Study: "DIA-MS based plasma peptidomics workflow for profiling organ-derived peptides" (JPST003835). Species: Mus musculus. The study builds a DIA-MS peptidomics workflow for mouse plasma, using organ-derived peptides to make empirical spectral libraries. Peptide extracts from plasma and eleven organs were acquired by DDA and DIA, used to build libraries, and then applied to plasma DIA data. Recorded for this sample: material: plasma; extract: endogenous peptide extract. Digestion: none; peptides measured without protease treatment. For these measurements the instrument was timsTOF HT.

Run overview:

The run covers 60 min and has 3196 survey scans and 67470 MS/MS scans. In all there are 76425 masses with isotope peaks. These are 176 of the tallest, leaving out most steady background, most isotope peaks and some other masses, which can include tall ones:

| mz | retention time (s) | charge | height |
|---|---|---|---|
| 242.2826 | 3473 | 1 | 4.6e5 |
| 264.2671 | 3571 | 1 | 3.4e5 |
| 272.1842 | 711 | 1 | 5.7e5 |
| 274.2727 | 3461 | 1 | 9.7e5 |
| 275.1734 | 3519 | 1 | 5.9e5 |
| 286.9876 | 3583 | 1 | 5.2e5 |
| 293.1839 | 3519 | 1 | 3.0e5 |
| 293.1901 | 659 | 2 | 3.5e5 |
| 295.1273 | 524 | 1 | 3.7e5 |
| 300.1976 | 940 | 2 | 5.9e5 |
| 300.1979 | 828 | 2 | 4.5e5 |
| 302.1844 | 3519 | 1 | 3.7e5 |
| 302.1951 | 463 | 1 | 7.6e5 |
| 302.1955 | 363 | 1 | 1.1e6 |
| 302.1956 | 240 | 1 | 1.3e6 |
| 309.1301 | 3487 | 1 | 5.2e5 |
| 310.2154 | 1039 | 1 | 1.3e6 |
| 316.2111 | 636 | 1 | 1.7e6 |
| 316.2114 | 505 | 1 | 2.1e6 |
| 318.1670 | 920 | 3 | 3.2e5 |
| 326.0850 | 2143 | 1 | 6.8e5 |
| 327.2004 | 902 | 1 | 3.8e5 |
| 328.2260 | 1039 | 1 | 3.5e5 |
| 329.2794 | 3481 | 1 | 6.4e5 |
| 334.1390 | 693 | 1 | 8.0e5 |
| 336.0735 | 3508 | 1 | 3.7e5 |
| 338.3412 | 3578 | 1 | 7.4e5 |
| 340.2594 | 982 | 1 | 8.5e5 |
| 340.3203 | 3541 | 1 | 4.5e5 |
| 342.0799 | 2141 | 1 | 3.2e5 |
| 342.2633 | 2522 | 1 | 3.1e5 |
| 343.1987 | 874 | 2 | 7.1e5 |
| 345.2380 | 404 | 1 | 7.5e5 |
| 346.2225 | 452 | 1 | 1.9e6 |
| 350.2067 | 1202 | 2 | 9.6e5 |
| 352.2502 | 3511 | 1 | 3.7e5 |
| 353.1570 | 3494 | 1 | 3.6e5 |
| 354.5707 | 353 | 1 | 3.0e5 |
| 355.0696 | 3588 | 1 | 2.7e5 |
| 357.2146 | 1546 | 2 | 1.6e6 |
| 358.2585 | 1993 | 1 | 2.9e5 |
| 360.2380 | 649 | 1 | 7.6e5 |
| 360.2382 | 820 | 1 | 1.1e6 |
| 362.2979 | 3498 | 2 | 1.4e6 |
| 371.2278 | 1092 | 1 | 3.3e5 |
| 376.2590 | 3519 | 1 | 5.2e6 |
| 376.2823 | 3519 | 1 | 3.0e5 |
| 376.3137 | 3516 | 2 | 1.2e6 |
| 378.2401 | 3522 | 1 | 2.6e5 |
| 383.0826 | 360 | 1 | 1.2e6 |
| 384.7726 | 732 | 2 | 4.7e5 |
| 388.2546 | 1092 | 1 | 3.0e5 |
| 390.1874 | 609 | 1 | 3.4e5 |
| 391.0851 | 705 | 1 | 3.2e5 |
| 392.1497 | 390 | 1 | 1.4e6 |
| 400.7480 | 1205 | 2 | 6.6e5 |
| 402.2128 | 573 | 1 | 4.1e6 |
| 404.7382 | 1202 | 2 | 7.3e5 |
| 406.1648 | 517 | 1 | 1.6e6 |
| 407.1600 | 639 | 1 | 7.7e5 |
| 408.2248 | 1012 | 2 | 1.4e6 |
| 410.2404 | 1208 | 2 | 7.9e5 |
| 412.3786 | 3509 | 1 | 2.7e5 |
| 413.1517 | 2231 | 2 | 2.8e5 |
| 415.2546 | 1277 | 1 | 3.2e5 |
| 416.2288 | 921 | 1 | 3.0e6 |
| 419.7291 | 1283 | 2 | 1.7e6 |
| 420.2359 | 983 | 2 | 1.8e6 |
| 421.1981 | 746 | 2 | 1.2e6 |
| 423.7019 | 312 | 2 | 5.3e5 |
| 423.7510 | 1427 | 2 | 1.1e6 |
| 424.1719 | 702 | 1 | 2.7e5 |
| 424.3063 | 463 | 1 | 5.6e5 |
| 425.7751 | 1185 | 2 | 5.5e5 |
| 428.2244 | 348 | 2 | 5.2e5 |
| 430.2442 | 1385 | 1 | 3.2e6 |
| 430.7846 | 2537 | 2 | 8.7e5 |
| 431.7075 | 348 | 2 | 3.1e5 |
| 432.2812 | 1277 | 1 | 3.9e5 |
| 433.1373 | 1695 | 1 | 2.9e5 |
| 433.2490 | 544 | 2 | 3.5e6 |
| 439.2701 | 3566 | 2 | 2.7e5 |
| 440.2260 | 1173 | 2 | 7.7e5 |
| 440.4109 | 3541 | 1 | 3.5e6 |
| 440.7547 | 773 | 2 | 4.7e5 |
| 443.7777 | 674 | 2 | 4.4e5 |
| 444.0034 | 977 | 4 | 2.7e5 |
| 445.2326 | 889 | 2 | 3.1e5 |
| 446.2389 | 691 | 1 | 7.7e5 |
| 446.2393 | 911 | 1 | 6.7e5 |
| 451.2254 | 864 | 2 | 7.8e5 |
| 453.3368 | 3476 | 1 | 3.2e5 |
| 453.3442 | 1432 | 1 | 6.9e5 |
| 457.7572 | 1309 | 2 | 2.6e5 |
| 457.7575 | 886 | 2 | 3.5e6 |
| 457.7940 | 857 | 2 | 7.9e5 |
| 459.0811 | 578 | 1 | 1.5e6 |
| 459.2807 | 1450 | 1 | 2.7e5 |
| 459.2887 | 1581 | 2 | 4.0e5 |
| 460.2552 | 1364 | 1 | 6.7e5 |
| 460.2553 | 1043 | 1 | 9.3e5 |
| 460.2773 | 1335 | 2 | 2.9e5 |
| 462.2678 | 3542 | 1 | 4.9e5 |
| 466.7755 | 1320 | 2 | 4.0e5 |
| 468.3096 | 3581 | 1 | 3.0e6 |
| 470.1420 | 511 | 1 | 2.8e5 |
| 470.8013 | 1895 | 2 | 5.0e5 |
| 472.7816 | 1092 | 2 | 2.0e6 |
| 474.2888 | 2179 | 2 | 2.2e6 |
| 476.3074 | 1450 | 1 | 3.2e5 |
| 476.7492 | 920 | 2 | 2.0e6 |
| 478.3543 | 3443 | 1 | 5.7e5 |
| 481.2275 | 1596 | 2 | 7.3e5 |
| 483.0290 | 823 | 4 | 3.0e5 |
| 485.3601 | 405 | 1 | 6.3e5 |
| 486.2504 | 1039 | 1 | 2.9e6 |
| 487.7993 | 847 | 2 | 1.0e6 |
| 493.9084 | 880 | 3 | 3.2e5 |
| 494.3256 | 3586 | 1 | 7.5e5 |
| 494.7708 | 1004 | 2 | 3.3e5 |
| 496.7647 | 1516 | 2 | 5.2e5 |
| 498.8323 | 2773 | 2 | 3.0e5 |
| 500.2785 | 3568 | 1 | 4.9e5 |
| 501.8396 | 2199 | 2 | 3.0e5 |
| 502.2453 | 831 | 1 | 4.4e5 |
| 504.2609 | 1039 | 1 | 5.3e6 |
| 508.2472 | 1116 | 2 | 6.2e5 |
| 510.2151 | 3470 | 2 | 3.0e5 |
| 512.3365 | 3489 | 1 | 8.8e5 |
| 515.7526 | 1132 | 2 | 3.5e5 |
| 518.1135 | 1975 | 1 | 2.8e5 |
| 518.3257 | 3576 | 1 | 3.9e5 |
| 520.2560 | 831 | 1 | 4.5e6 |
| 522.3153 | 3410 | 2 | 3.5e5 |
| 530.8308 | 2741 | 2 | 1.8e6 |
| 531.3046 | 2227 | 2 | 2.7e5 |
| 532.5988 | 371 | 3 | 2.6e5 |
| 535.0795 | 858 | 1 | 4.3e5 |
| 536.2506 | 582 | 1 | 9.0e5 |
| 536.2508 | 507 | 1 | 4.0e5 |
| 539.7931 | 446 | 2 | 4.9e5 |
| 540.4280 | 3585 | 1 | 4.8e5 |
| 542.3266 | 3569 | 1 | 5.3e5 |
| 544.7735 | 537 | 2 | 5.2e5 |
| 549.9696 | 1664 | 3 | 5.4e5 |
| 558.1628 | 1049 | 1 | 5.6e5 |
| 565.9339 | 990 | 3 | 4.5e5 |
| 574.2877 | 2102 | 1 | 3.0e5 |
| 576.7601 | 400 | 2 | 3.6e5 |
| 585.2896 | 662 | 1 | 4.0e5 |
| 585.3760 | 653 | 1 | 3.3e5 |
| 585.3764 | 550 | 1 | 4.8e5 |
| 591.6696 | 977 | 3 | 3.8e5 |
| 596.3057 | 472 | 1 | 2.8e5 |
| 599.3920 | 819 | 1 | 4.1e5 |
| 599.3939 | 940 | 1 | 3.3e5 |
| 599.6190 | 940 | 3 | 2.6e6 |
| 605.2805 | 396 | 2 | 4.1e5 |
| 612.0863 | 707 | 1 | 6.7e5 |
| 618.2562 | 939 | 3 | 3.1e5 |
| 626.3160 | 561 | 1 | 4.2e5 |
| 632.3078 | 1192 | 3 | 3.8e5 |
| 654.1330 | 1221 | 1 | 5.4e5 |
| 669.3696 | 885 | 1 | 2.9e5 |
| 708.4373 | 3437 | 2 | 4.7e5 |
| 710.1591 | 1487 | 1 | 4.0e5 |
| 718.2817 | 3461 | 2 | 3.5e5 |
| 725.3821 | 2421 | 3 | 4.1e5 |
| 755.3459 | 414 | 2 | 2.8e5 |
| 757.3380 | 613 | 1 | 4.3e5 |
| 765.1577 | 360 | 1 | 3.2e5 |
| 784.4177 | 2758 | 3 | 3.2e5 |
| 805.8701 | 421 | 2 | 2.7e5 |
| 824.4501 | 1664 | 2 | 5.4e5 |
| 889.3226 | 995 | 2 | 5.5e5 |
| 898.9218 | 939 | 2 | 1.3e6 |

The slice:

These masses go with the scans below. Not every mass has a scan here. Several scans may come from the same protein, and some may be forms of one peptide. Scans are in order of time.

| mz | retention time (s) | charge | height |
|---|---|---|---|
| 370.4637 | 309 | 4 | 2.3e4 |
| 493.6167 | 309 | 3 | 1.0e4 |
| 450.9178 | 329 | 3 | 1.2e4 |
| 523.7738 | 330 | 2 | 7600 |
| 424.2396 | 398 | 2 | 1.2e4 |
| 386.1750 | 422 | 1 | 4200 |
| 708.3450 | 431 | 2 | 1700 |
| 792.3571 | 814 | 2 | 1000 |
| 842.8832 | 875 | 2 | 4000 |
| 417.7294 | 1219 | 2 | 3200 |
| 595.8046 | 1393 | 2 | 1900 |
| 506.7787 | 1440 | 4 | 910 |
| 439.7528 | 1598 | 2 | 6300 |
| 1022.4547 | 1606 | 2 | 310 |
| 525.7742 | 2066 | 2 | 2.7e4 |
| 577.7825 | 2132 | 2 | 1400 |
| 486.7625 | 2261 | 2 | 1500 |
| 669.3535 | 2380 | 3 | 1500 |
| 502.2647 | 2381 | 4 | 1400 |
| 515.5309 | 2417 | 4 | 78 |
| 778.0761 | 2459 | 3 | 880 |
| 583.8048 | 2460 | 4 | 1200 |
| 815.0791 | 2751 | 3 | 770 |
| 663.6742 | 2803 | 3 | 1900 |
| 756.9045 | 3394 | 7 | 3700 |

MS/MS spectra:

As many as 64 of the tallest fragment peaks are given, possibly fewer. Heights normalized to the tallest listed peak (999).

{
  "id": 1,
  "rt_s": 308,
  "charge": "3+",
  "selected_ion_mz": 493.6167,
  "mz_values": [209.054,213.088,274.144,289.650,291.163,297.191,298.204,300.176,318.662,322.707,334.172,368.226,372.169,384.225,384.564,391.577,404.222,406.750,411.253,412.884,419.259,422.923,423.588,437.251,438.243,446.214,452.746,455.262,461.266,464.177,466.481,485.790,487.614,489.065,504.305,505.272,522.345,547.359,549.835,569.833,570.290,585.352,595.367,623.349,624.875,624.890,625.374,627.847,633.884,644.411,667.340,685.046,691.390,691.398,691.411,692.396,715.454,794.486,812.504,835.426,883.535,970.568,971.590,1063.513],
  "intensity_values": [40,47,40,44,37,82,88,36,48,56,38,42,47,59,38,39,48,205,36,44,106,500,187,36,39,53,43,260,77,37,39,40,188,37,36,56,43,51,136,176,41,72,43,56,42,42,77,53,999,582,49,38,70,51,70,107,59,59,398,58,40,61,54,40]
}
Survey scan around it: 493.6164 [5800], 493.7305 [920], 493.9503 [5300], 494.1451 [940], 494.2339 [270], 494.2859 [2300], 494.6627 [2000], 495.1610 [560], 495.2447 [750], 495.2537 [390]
Best candidate: PDPAKSAPAPKKGSK (very strong, 99%)
Source protein: Histone H2B type 2-B (H2bc18, Q64525)
Annotated peaks:
- y3, 291.16
- y4, 419.26
- y5, 547.36
- y6, 644.41
- y6++, 322.71
- y7, 715.45
- y8, 812.50
- y8++, 406.75
- y9, 883.54
- y10, 970.57
- y10++, 485.79
- y11++, 549.84
- y12++, 585.35
- y13++, 633.88
- y13+++, 422.92
- y14++, 691.39
- y14+++, 461.27
- b2, 213.09
- b7, 667.34
- b7++, 334.17
- b9, 835.43
- b13++, 623.35
- y3-NH3, 274.14
- y8-H2O, 794.49
- y13-H2O++, 624.88
- y13-NH3++, 625.37
- b6-H2O++, 289.65
- p-H2O+++, 487.61
- internal PAK, 297.19
- internal PAKS, 384.23
- internal PAKSA, 455.26

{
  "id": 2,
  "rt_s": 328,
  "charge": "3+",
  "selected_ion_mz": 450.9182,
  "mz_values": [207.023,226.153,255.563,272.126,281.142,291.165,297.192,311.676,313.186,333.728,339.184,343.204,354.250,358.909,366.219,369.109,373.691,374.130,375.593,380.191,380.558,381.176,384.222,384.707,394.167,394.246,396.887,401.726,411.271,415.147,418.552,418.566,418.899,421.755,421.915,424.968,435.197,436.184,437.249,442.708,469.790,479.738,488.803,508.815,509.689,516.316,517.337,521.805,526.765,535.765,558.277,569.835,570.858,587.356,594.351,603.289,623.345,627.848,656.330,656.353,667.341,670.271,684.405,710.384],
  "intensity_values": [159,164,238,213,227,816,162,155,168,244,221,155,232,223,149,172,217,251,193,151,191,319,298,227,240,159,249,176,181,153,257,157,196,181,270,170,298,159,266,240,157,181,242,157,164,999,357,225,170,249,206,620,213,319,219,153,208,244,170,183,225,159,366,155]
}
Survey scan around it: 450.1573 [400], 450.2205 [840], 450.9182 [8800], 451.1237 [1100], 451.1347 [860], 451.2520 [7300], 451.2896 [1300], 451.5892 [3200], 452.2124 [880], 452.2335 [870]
Relative to scan 1, the neutral mass is about 128.10 Da lighter. Shared peaks include that scan's b7 and b13++. Moved by the same mass, divided by the ion's charge: scan 1's y4 to 291.17 (y3 here), y6 to 516.32 (y5 here), y7 to 587.36 (y6 here), y8 to 684.41 (y7 here), y13++ to 569.84 (y12++ here).
Best candidate: PDPAKSAPAPKKGS (very strong, 99%)
Source protein: Histone H2B type 2-B (H2bc18, Q64525)
Annotated peaks:
- y3, 291.17
- y5, 516.32
- y6, 587.36
- y7, 684.41
- y12++, 569.84
- y13+++, 418.57
- b4, 381.18
- b7, 667.34
- b13++, 623.35
- b8-H2O++, 373.69
- internal PAK, 297.19
- internal PKK, 354.25
- internal PAKS, 384.22
- internal PAPK, 394.25
- internal PKKG, 411.27
- y13+++ 13C, 418.90

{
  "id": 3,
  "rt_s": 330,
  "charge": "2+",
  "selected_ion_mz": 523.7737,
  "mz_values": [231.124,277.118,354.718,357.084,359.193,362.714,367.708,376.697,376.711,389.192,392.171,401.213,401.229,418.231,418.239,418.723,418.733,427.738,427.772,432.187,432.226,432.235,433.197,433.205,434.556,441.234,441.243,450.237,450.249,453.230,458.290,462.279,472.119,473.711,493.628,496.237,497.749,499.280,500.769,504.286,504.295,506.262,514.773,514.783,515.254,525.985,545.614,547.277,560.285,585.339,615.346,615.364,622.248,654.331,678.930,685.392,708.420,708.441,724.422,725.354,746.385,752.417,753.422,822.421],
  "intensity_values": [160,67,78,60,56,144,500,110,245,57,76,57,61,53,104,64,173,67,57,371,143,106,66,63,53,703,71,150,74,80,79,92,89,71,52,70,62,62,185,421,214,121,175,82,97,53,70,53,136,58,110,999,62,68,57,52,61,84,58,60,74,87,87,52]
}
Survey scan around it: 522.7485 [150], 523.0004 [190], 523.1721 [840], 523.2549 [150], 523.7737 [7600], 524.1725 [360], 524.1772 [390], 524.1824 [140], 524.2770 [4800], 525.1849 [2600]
Best candidate: RGSVSKHEF (strong, 85%)
Source protein: Heat shock protein 75 kDa, mitochondrial (Trap1, Q9CQN1)
Annotated peaks:
- y3, 432.19
- y4, 560.29
- y6, 746.39
- b6, 615.36
- b7, 752.42
- b7++, 376.71
- b8++, 441.23
- y2-H2O, 277.12
- b7-H2O++, 367.71
- b8-H2O++, 432.23
- a7, 724.42
- p-H2O++, 514.77
- p-NH3++, 515.25

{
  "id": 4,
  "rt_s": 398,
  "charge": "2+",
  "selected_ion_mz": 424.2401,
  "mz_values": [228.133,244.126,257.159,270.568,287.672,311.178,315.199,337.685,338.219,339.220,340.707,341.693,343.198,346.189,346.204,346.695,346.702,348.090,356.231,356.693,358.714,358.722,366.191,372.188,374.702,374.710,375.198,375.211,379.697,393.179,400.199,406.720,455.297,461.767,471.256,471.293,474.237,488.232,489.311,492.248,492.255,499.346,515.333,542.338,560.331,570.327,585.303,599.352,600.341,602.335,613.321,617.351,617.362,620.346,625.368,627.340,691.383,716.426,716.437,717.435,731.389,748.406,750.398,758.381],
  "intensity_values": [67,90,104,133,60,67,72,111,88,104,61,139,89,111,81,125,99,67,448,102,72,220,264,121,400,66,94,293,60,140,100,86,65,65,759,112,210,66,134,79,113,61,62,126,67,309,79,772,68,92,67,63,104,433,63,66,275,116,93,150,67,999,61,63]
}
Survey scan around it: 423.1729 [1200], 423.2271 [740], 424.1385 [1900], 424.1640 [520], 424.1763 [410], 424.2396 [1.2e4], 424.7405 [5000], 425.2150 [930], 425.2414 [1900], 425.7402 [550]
Best candidate: VGAKVDKM (very strong, 99%)
Source protein: All-trans-retinol dehydrogenase [NAD(+)] ADH4 (Adh4, Q9QYY9)
Annotated peaks:
- y3, 393.18
- y4, 492.25
- y5, 620.35
- y6, 691.38
- y6++, 346.19
- y7, 748.41
- y7++, 374.70
- b3, 228.13
- b4, 356.23
- b5, 455.30
- b6, 570.33
- y4-H2O, 474.24
- y5-H2O, 602.34
- y6-NH3++, 337.69
- y7-NH3, 731.39
- y7-NH3++, 366.19
- b4-H2O, 338.22
- b7-H2O++, 340.71
- internal GAK, 257.16
- internal KVD, 343.20
- internal KVDK, 471.29

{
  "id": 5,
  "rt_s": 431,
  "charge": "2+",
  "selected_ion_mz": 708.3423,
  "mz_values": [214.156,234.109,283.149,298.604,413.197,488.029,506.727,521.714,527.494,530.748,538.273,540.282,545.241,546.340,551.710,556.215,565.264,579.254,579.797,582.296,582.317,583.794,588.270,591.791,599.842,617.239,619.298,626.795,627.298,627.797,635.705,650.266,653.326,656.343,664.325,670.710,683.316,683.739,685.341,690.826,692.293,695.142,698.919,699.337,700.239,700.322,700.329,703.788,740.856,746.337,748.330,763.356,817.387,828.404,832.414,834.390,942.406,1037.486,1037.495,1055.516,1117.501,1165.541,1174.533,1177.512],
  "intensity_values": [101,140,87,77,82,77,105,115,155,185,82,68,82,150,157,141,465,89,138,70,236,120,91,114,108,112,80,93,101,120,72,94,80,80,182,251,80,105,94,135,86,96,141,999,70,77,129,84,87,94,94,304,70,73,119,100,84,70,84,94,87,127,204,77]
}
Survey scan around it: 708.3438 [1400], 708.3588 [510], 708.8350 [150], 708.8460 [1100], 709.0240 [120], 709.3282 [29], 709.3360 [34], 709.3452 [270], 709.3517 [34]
Best candidate: QIGGPEAGKSEQSGA (strong, 90%)
Source protein: Heat shock protein beta-1 (Hspb1, P14602)
Annotated peaks:
- y3, 234.11
- y8, 763.36
- y9, 834.39
- y11++, 530.75
- y12, 1117.50
- y13, 1174.53
- b6, 582.30
- b7, 653.33
- b12++, 591.79
- y8-NH3, 746.34
- y13-NH3++, 579.25
- b6-NH3, 565.26
- b11-NH3, 1037.49
- b12-NH3, 1165.54
- b13-NH3++, 626.80
- a2, 214.16
- p-H2O++, 699.34
- b13-NH3++ 13C, 627.30
- b13-NH3++ 13C2, 627.80

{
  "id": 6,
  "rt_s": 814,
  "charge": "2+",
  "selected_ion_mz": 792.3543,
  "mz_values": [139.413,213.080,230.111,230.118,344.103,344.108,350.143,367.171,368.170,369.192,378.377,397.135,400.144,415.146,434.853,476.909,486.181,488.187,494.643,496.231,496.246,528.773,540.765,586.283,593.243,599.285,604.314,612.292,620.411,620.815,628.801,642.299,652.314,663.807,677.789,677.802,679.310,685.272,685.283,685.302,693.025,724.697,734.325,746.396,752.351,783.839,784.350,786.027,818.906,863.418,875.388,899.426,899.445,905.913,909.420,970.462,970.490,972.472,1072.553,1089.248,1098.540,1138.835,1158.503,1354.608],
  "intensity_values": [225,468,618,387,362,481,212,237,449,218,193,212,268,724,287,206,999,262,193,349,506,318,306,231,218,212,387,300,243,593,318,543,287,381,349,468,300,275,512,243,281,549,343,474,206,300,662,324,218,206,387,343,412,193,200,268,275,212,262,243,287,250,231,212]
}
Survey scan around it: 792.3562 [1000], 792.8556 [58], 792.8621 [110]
Best candidate: [Acetyl]-GEDAAQAEKFQHPN (very strong, 99%)
Source protein: Caveolae-associated protein 2 (Cavin2, Q63918)
Annotated peaks:
- y2, 230.11
- y3, 367.17
- y5, 642.30
- y7, 899.45
- y8, 970.46
- y9, 1098.54
- y11++, 620.82
- b3, 344.11
- b4, 415.15
- b5, 486.18
- b7, 685.28
- b12, 1354.61
- b12++, 677.80
- y3-NH3, 350.14
- y9-H2O++, 540.77
- y11-NH3++, 612.29
- y13-NH3++, 734.33
- b4-H2O, 397.14
- p-NH3++, 783.84

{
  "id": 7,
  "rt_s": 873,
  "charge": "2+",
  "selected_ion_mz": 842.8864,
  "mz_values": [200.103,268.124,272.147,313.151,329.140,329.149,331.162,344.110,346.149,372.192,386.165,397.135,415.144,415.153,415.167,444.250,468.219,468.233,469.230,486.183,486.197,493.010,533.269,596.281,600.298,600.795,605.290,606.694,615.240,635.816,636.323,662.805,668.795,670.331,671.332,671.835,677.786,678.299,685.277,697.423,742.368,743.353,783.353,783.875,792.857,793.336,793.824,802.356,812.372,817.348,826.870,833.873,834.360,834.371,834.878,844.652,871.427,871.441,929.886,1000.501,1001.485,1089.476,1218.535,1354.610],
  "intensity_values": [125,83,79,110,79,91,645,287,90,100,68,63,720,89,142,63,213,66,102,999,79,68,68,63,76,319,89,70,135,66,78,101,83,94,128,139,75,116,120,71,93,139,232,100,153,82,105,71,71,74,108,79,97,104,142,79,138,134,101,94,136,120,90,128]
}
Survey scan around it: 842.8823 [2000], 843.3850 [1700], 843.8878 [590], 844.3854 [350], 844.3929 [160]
Against scan 6, the neutral mass is about 101.06 Da heavier. The peaks in common include that scan's b3, b4, b5, b7 and b12. Moved by the same mass, divided by the ion's charge: that scan's y5 to 743.35 (y6 here), y7 to 1000.50 (y8 here), y11++ to 671.33 (y12++ here).
Best candidate: [Acetyl]-GEDAAQAEKFQHPNT (very strong, 99%)
Source protein: Caveolae-associated protein 2 (Cavin2, Q63918)
Annotated peaks:
- y3, 331.16
- y4, 468.22
- y5, 596.28
- y6, 743.35
- y7, 871.44
- y8, 1000.50
- y10++, 600.30
- y11++, 635.82
- y12++, 671.33
- b3, 344.11
- b4, 415.14
- b5, 486.18
- b7, 685.28
- b10, 1089.48
- b12, 1354.61
- b14++, 783.35
- y3-H2O, 313.15
- y12-NH3++, 662.81
- b4-H2O, 397.14
- b12-H2O++, 668.80
- p-H2O++, 833.87
- p-NH3++, 834.37
- internal AQ, 200.10
- internal QAE, 329.15
- internal DAAQ, 386.17
- internal EKFQ, 533.27
- y11++ 13C, 636.32
- y12++ 13C, 671.84
- p-NH3++ 13C, 834.88

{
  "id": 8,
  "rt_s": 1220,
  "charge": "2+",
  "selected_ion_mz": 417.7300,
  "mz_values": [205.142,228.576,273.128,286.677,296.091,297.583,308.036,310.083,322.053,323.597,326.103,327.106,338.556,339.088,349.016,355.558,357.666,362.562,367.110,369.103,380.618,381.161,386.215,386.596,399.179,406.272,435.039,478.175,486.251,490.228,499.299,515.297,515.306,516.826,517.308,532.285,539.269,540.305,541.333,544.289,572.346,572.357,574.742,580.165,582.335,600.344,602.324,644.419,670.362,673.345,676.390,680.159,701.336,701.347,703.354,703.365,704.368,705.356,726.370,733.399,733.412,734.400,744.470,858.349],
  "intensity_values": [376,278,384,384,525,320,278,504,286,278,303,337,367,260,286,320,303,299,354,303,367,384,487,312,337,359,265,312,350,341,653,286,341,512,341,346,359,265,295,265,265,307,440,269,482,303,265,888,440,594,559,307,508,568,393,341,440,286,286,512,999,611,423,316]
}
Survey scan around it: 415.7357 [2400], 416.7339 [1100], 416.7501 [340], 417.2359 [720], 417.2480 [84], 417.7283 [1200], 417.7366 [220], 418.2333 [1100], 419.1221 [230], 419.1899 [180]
Best candidate: TGARLTCL (strong, 90%)
Source protein: p21-activated protein kinase-interacting protein 1 (Pak1ip1, Q9DCE5)
Annotated peaks:
- y6, 676.39
- y7, 733.40
- b4, 386.22
- b5, 499.30
- b6, 600.34
- b7, 703.35
- b6-H2O, 582.34

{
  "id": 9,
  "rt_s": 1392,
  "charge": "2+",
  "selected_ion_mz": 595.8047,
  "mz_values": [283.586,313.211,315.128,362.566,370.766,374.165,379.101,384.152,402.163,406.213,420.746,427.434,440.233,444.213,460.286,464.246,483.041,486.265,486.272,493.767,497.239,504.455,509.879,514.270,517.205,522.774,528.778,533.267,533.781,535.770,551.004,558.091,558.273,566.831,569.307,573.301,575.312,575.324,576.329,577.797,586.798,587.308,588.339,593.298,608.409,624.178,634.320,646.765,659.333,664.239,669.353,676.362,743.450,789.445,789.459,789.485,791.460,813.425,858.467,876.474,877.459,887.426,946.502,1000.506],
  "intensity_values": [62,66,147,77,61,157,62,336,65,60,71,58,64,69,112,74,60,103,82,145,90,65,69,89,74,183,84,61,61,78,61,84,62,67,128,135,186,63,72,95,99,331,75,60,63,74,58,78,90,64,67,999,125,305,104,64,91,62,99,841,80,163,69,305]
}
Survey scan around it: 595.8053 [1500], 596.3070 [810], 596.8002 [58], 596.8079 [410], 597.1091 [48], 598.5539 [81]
Best candidate: [Acetyl]-SGQSLTDRITA (very strong, 99%)
Source protein: Phosphatidylinositol-binding clathrin assembly protein (Picalm, Q7M6Y3)
Annotated peaks:
- y4, 460.29
- y5, 575.31
- y6, 676.36
- y7, 789.45
- y8, 876.47
- b3, 315.13
- b4, 402.16
- b8, 887.43
- b8++, 444.21
- b9, 1000.51
- y6-NH3, 659.33
- y8-H2O, 858.47
- y9-H2O++, 493.77
- y10-NH3++, 522.77
- b4-H2O, 384.15
- b5-H2O, 497.24
- a4, 374.17
- p-H2O++, 586.80
- internal LTDR, 486.27

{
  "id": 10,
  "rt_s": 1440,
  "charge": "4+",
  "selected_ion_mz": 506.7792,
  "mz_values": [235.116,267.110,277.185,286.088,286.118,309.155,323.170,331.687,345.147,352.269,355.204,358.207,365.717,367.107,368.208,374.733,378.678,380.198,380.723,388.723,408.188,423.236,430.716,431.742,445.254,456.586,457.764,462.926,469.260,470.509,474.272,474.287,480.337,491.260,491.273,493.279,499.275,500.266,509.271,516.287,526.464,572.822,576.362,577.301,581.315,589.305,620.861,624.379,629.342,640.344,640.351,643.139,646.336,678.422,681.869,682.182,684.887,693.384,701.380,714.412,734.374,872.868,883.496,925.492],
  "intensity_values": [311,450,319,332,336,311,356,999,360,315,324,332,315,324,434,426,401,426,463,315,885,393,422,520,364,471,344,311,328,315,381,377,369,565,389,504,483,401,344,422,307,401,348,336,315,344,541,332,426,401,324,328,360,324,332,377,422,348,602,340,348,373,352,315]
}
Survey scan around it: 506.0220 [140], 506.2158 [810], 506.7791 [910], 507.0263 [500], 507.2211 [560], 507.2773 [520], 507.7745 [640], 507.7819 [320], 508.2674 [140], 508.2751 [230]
Best candidate: KIEHPGLSIGDTAKKLGEM (weak, 60%)
Source protein: High mobility group protein B2 (Hmgb2, P30681), if the peptide is right
Annotated peaks:
- y5, 577.30
- y7++, 388.72
- y13++, 681.87
- b6++, 331.69
- b8++, 431.74
- y14-H2O++, 701.38
- b4-NH3, 491.26
- b6-NH3++, 323.17
- b8-NH3++, 423.24

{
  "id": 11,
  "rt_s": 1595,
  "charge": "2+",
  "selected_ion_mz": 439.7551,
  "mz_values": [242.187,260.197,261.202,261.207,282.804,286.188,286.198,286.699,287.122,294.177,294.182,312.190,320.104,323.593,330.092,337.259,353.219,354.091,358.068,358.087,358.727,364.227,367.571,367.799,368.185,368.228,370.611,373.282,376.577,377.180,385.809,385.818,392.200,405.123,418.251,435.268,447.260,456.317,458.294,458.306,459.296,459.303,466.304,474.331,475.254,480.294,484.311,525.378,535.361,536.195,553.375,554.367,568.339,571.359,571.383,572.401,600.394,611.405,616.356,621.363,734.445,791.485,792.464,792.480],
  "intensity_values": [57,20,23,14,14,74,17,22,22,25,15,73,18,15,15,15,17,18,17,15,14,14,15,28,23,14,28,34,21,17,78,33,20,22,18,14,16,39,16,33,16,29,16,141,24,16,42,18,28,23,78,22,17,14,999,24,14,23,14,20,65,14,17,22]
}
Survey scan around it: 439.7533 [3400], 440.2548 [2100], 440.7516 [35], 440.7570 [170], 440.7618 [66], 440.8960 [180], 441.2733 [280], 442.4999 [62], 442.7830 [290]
Best candidate: SGYPTLKI (weak, 50%) / SGYPTIKI (weak, 50%)
Source protein: Protein disulfide-isomerase A3 (Pdia3, P27773) (or a close relative)
Annotated peaks (top candidate):
- y2, 260.20
- y3, 373.28
- y4, 474.33
- y5, 571.38
- y5++, 286.20
- y6, 734.45
- y2-H2O, 242.19
- y4-H2O, 456.32
- y5-H2O, 553.38
- y6-H2O++, 358.73
- internal YPTL, 475.25

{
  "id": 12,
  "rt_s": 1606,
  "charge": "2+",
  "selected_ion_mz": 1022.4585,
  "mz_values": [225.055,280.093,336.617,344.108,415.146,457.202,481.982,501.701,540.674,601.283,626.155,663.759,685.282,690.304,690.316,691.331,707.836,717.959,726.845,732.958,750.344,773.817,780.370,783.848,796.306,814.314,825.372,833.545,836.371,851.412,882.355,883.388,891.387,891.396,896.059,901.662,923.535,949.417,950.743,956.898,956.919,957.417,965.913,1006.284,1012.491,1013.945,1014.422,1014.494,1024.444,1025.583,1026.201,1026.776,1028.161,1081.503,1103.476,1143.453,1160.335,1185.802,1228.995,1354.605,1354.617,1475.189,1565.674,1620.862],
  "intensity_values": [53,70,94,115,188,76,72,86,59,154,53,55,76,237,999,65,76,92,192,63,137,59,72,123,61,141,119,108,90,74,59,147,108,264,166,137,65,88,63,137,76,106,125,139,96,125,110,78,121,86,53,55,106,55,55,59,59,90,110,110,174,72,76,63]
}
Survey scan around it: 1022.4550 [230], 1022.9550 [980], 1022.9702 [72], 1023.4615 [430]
Against scan 7, the neutral mass is about 359.14 Da heavier. The peaks in common include that scan's b3, b4, b7 and b12. Moved by the same mass: that scan's y3 to 690.32 (y6 here).
Best candidate: [Acetyl]-GEDAAQAEKFQHPNTDML (strong, 90%)
Source protein: Caveolae-associated protein 2 (Cavin2, Q63918)
Annotated peaks:
- y6, 690.32
- b3, 344.11
- b4, 415.15
- b7, 685.28
- b8, 814.31
- b12, 1354.61
- b14, 1565.67
- b16++, 891.39
- b17++, 956.92
- b8-H2O, 796.31
- b15-NH3++, 825.37
- p-NH3++, 1013.95
- b17++ 13C, 957.42

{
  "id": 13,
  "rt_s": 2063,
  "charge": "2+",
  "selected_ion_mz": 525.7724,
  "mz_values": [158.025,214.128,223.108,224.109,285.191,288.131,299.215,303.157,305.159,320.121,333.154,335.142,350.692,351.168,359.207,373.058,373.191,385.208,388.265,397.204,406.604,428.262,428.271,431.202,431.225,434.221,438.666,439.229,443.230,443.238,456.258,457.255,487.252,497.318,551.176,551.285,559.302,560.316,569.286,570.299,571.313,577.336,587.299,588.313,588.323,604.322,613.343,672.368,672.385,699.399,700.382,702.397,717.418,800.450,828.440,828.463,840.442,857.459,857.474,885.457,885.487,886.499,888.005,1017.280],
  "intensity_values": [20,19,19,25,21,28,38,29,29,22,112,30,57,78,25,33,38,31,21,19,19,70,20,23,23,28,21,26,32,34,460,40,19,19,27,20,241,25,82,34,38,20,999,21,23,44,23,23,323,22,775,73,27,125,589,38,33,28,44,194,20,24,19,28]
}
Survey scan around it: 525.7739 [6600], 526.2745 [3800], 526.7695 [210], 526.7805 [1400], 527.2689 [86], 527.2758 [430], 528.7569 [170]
Best candidate: RGLEMLQGF (very strong, 99%)
Source protein: Stimulated by retinoic acid gene 6 protein-like (Stra6l, Q9DBN1)
Annotated peaks:
- y2, 223.11
- y3, 351.17
- b2, 214.13
- b4, 456.26
- b5, 587.30
- b6, 700.38
- b6++, 350.69
- b7, 828.44
- b8, 885.46
- b8++, 443.24
- y3-H2O, 333.15
- b4-NH3, 439.23
- b5-H2O, 569.29
- b8-H2O++, 434.22
- a3, 299.22
- a4, 428.26
- a5, 559.30
- a6, 672.39
- a7, 800.45
- a8, 857.47
- internal MLQ, 373.19

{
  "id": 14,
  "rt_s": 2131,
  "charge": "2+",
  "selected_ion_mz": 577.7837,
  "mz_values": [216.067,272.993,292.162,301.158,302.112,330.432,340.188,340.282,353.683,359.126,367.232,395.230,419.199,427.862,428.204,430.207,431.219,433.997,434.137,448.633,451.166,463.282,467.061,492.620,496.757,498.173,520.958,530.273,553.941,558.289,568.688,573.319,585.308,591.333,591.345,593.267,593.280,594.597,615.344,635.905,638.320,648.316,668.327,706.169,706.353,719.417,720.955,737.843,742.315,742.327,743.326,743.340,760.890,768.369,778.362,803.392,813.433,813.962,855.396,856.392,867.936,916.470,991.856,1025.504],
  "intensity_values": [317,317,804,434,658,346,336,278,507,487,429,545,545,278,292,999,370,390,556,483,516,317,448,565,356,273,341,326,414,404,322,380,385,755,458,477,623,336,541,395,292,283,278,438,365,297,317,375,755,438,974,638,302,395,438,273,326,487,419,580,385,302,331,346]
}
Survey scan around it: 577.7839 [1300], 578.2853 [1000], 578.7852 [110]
Best candidate: EGLLYKWDM (moderate, 65%)
Source protein: Histone-arginine methyltransferase METTL23 (Mettl23, A2AA28), if the peptide is right
Annotated peaks:
- y3, 451.17
- y5, 742.33
- y6, 855.40
- y6++, 428.20
- y8, 1025.50
- y6-H2O++, 419.20
- b4-H2O, 395.23
- b5-H2O, 558.29

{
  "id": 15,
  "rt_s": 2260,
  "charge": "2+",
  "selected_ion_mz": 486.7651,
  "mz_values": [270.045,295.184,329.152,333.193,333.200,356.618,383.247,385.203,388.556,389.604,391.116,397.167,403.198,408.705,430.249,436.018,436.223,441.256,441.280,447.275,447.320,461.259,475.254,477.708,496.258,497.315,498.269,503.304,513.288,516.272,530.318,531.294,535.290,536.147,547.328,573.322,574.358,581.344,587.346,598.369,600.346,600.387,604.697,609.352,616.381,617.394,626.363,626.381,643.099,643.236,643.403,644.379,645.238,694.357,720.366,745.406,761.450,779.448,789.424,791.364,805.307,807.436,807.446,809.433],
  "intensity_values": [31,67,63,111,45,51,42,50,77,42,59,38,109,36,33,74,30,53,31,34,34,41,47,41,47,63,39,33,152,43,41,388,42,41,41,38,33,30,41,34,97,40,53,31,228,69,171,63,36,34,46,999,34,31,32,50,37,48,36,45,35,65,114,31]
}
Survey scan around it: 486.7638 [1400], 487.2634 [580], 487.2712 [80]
Best candidate: KGFPTIYF (strong, 95%)
Source protein: Protein disulfide-isomerase A3 (Pdia3, P27773)
Annotated peaks:
- y2, 329.15
- b3, 333.19
- b4, 430.25
- b5, 531.29
- b6, 644.38
- b7, 807.44
- b5-H2O, 513.29
- b6-H2O, 626.36
- b7-H2O, 789.42
- a6, 616.38
- a7, 779.45
- internal GFPT, 403.20
- internal PTIY, 475.25

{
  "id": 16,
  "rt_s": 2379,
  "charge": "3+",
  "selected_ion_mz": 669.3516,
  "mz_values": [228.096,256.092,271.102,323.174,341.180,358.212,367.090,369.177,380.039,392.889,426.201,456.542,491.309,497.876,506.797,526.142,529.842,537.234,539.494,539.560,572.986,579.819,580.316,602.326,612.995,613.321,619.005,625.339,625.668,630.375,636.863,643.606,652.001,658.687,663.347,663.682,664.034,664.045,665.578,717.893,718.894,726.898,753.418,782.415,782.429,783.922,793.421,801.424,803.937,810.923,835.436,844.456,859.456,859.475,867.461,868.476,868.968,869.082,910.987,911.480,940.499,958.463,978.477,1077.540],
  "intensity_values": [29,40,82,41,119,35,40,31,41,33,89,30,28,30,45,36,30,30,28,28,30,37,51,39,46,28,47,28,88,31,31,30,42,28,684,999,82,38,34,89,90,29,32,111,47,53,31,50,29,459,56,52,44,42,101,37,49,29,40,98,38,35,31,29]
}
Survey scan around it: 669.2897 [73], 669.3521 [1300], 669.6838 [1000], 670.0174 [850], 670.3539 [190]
Best candidate: QGSLGEYLFERLTLKHD (very strong, 99%)
Source protein: Ferritin light chain 1 (Ftl1, P29391)
Annotated peaks:
- y2, 271.10
- y9++, 579.82
- y11++, 717.89
- y12++, 782.42
- y13++, 810.92
- y14++, 867.46
- y15++, 910.99
- b15++, 868.48
- b3-NH3, 256.09
- b4-NH3, 369.18
- b5-NH3, 426.20
- b15-H2O++, 859.48
- p-H2O+++, 663.35
- p-NH3+++, 663.68
- y9++ 13C, 580.32

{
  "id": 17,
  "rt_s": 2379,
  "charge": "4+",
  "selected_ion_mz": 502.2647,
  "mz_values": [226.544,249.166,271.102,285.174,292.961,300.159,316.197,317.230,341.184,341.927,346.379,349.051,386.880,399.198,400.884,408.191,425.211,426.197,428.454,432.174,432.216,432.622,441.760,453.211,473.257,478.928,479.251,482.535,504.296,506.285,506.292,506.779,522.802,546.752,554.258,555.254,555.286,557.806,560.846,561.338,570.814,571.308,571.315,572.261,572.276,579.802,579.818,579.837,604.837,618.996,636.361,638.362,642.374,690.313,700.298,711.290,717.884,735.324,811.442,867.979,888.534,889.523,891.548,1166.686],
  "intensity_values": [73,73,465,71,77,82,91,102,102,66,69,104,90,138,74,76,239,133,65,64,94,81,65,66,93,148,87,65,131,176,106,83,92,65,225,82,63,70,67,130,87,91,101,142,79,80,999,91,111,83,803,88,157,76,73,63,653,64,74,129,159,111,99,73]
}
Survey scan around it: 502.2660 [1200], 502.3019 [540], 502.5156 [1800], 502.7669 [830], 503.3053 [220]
Same neutral mass as scan 16, in a different charge state and at about the same time. The peaks in common include that scan's y2, y9++ and y11++.
Best candidate: QGSLGEYLFERLTLKHD (strong, 90%)
Source protein: Ferritin light chain 1 (Ftl1, P29391)
Annotated peaks:
- y2, 271.10
- y3, 399.20
- y7++, 441.76
- y8++, 506.29
- y9++, 579.82
- y9+++, 386.88
- y10++, 636.36
- y11++, 717.88
- y11+++, 478.93
- b6, 572.26
- b7, 735.32
- y9-H2O++, 570.81
- y9-NH3++, 571.31
- b5-H2O, 425.21
- b5-NH3, 426.20
- b6-H2O, 554.26
- y9-H2O++ 13C, 571.32

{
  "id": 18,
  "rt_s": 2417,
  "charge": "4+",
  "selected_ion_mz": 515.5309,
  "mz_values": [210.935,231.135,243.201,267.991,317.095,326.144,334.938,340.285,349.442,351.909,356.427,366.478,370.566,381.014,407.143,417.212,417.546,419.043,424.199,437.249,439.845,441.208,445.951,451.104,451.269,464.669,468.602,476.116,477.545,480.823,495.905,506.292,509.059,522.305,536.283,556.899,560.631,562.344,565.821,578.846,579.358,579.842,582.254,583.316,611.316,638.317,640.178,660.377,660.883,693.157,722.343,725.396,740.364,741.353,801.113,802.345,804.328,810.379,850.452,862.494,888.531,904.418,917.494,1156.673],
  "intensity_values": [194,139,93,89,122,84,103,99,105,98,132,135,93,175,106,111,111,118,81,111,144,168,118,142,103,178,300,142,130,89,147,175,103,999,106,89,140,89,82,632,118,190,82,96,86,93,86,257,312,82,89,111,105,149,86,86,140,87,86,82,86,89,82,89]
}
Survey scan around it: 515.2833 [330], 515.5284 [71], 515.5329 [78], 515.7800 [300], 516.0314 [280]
Best candidate: APQGSLGEYLFERLTLKH (strong, 90%)
Source protein: Ferritin light chain 1 (Ftl1, P29391)
Annotated peaks:
- y8++, 522.31
- y9, 1156.67
- y9++, 578.85
- y10++, 660.38
- b5, 441.21
- b7, 611.32
- b8, 740.36
- b6-H2O, 536.28
- b8-H2O, 722.34
- a7, 583.32
- y10++ 13C, 660.88

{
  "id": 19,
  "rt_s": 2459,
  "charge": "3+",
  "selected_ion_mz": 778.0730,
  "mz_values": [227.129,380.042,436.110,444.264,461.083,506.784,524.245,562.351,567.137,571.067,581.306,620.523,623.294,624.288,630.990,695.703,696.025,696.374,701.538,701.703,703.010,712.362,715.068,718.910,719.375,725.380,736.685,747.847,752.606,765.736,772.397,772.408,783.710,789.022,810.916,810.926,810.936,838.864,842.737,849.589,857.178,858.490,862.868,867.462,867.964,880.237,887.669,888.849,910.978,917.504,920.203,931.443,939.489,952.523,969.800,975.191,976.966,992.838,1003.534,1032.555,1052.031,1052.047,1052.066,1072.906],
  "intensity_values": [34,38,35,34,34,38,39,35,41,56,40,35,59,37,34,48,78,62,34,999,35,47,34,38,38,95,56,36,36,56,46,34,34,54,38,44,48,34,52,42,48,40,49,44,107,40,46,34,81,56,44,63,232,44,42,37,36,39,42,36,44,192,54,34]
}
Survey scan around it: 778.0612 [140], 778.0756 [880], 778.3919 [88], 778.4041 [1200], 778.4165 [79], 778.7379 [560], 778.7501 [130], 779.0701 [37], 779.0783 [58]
Best candidate: TGAPQGSLGEYLFERLTLKHD (strong, 90%)
Source protein: Ferritin light chain 1 (Ftl1, P29391)
Annotated peaks:
- y13++, 810.93
- y14++, 867.46
- y16++, 939.49
- y17++, 1003.53
- y18++, 1052.05
- y18+++, 701.70
- y19+++, 725.38
- b8, 712.36
- b17++, 910.98
- p-NH3+++, 772.40

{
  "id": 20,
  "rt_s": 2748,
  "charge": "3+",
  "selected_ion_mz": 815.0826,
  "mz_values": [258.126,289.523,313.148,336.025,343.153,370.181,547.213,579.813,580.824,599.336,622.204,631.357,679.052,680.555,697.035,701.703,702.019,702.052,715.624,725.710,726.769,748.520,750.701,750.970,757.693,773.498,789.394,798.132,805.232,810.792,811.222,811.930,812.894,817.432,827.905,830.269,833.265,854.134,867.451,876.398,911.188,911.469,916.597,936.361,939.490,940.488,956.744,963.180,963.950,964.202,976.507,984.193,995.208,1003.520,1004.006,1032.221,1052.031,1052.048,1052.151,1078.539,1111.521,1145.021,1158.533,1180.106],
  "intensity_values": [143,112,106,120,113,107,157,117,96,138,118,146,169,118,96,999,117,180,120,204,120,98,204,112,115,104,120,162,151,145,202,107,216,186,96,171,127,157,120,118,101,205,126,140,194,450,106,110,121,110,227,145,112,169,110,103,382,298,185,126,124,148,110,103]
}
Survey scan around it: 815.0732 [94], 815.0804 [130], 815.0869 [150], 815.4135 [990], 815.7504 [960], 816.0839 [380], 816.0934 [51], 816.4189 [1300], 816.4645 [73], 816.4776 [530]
Relative to scan 19, the neutral mass is about 111.03 Da heavier. Shared peaks include that scan's y14++, y16++, y17++ and y18++.
Best candidate: [Gln->pyro-Glu]-QTGAPQGSLGEYLFERLTLKHD (weak, 60%)
Source protein: Ferritin light chain 1 (Ftl1, P29391), if the peptide is right
Annotated peaks:
- y9++, 579.81
- y14++, 867.45
- y16++, 939.49
- y17++, 1003.52
- y18++, 1052.05
- b20-NH3++, 1078.54

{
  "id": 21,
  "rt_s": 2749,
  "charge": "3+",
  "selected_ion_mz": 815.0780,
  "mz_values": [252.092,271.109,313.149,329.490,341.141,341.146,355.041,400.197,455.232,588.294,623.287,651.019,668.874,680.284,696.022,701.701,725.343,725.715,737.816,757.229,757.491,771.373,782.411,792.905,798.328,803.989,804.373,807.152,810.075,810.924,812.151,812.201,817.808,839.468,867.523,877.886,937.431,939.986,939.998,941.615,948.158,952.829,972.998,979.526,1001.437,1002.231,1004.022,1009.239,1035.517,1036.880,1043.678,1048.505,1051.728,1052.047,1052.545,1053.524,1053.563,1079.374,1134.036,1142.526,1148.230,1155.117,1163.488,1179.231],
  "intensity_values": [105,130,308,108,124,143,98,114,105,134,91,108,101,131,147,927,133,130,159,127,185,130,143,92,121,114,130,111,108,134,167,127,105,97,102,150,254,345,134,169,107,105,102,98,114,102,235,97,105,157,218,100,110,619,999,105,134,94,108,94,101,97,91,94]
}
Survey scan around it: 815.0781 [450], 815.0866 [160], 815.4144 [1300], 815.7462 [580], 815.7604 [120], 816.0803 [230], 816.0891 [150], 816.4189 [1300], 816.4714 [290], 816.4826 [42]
Compared with scan 16, the neutral mass is about 437.18 Da heavier. The peaks in common include scan 16's y2, y12++ and y13++.
Best candidate: [Gln->pyro-Glu]-QTGAPQGSLGEYLFERLTLKHD (weak, 60%)
Source protein: Ferritin light chain 1 (Ftl1, P29391), if the peptide is right
Annotated peaks:
- y2, 271.11
- y12++, 782.41
- y13++, 810.92
- y18++, 1052.05
- b4, 341.15
- b7, 623.29
- a4, 313.15
- y18++ 13C, 1052.55

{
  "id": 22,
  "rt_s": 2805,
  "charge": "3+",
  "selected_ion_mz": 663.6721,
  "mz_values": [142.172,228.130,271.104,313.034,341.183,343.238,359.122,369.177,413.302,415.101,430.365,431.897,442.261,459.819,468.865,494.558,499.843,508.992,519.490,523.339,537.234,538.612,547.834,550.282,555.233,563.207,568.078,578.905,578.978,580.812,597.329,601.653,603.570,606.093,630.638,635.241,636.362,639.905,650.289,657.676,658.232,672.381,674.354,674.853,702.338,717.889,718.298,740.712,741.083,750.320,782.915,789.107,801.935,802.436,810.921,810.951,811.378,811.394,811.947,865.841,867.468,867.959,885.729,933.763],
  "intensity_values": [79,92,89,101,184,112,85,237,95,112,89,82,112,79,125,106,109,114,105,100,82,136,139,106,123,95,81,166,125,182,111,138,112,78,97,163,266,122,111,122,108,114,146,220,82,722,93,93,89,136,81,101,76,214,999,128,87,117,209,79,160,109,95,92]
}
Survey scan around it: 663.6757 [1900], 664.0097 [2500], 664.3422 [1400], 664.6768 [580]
Compared with scan 17, this peptide measures about 17.04 Da lighter. The peaks in common include that scan's y2, y10++ and y11++. Moved by the same mass: that scan's b6 to 555.23, b7 to 718.30.
Best candidate: [Gln->pyro-Glu]-QGSLGEYLFERLTLKHD (strong, 90%)
Source protein: Ferritin light chain 1 (Ftl1, P29391)
Annotated peaks:
- y2, 271.10
- y10++, 636.36
- y11++, 717.89
- y13++, 810.92
- y14++, 867.47
- b4, 369.18
- b6, 555.23
- b7, 718.30
- b6-H2O, 537.23
- a4, 341.18
- p-H2O+++, 657.68

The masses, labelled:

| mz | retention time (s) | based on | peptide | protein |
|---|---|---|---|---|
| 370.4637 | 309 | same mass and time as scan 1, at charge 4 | PDPAKSAPAPKKGSK | H2bc18 |
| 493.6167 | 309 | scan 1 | PDPAKSAPAPKKGSK | H2bc18 |
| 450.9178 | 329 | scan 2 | PDPAKSAPAPKKGS | H2bc18 |
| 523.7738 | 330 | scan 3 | RGSVSKHEF | Trap1 |
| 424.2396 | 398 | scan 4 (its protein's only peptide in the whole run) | VGAKVDKM | Adh4 (rests on one peptide) |
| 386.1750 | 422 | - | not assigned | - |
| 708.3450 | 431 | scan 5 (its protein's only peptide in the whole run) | QIGGPEAGKSEQSGA | Hspb1 (rests on one peptide) |
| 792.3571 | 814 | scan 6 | [Acetyl]-GEDAAQAEKFQHPN | Cavin2 |
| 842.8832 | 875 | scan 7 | [Acetyl]-GEDAAQAEKFQHPNT | Cavin2 |
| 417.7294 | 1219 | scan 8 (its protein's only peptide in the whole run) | TGARLTCL | Pak1ip1 (rests on one peptide) |
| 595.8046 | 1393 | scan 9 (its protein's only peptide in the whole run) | [Acetyl]-SGQSLTDRITA | Picalm (rests on one peptide) |
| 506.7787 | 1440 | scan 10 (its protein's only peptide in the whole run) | KIEHPGLSIGDTAKKLGEM (uncertain) | Hmgb2, if the peptide is right (rests on one peptide) |
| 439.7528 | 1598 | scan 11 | SGYPTLKI (I or L uncertain) | Pdia3 (or a close relative) |
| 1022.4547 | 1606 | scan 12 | [Acetyl]-GEDAAQAEKFQHPNTDML | Cavin2 |
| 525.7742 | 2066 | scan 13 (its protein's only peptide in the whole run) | RGLEMLQGF | Stra6l (rests on one peptide) |
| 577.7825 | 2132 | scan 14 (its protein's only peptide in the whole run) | EGLLYKWDM (uncertain) | Mettl23, if the peptide is right (rests on one peptide) |
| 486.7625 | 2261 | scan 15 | KGFPTIYF | Pdia3 |
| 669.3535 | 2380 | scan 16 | QGSLGEYLFERLTLKHD | Ftl1 |
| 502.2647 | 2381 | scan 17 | QGSLGEYLFERLTLKHD | Ftl1 |
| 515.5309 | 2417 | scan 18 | APQGSLGEYLFERLTLKH | Ftl1 |
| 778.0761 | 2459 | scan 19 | TGAPQGSLGEYLFERLTLKHD | Ftl1 |
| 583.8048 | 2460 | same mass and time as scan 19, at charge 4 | TGAPQGSLGEYLFERLTLKHD | Ftl1 |
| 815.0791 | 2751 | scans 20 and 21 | [Gln->pyro-Glu]-QTGAPQGSLGEYLFERLTLKHD (uncertain) | Ftl1, if the peptide is right |
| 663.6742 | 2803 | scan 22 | [Gln->pyro-Glu]-QGSLGEYLFERLTLKHD | Ftl1 |
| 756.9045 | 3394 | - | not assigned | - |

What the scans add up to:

- Scans 1 and 2: 2 peptides of Histone H2B type 2-B (H2bc18, Q64525). These scans cover residues 2-16 of its 126 residues.
- Scans 6, 7 and 12: 3 peptides of Caveolae-associated protein 2 (Cavin2, Q63918). These scans cover residues 2-19 of its 418 residues.
- Scans 11 and 15: 2 peptides of Protein disulfide-isomerase A3 (Pdia3, P27773). These scans cover residues 98-105 and 448-455 of its 505 residues. 1 of the peptides could also come from a close relative.
- Scans 16, 17, 18, 19 and 22: 3 peptides of Ferritin light chain 1 (Ftl1, P29391). These scans cover residues 163-183 of its 183 residues. Scans 20 and 21 may belong here too.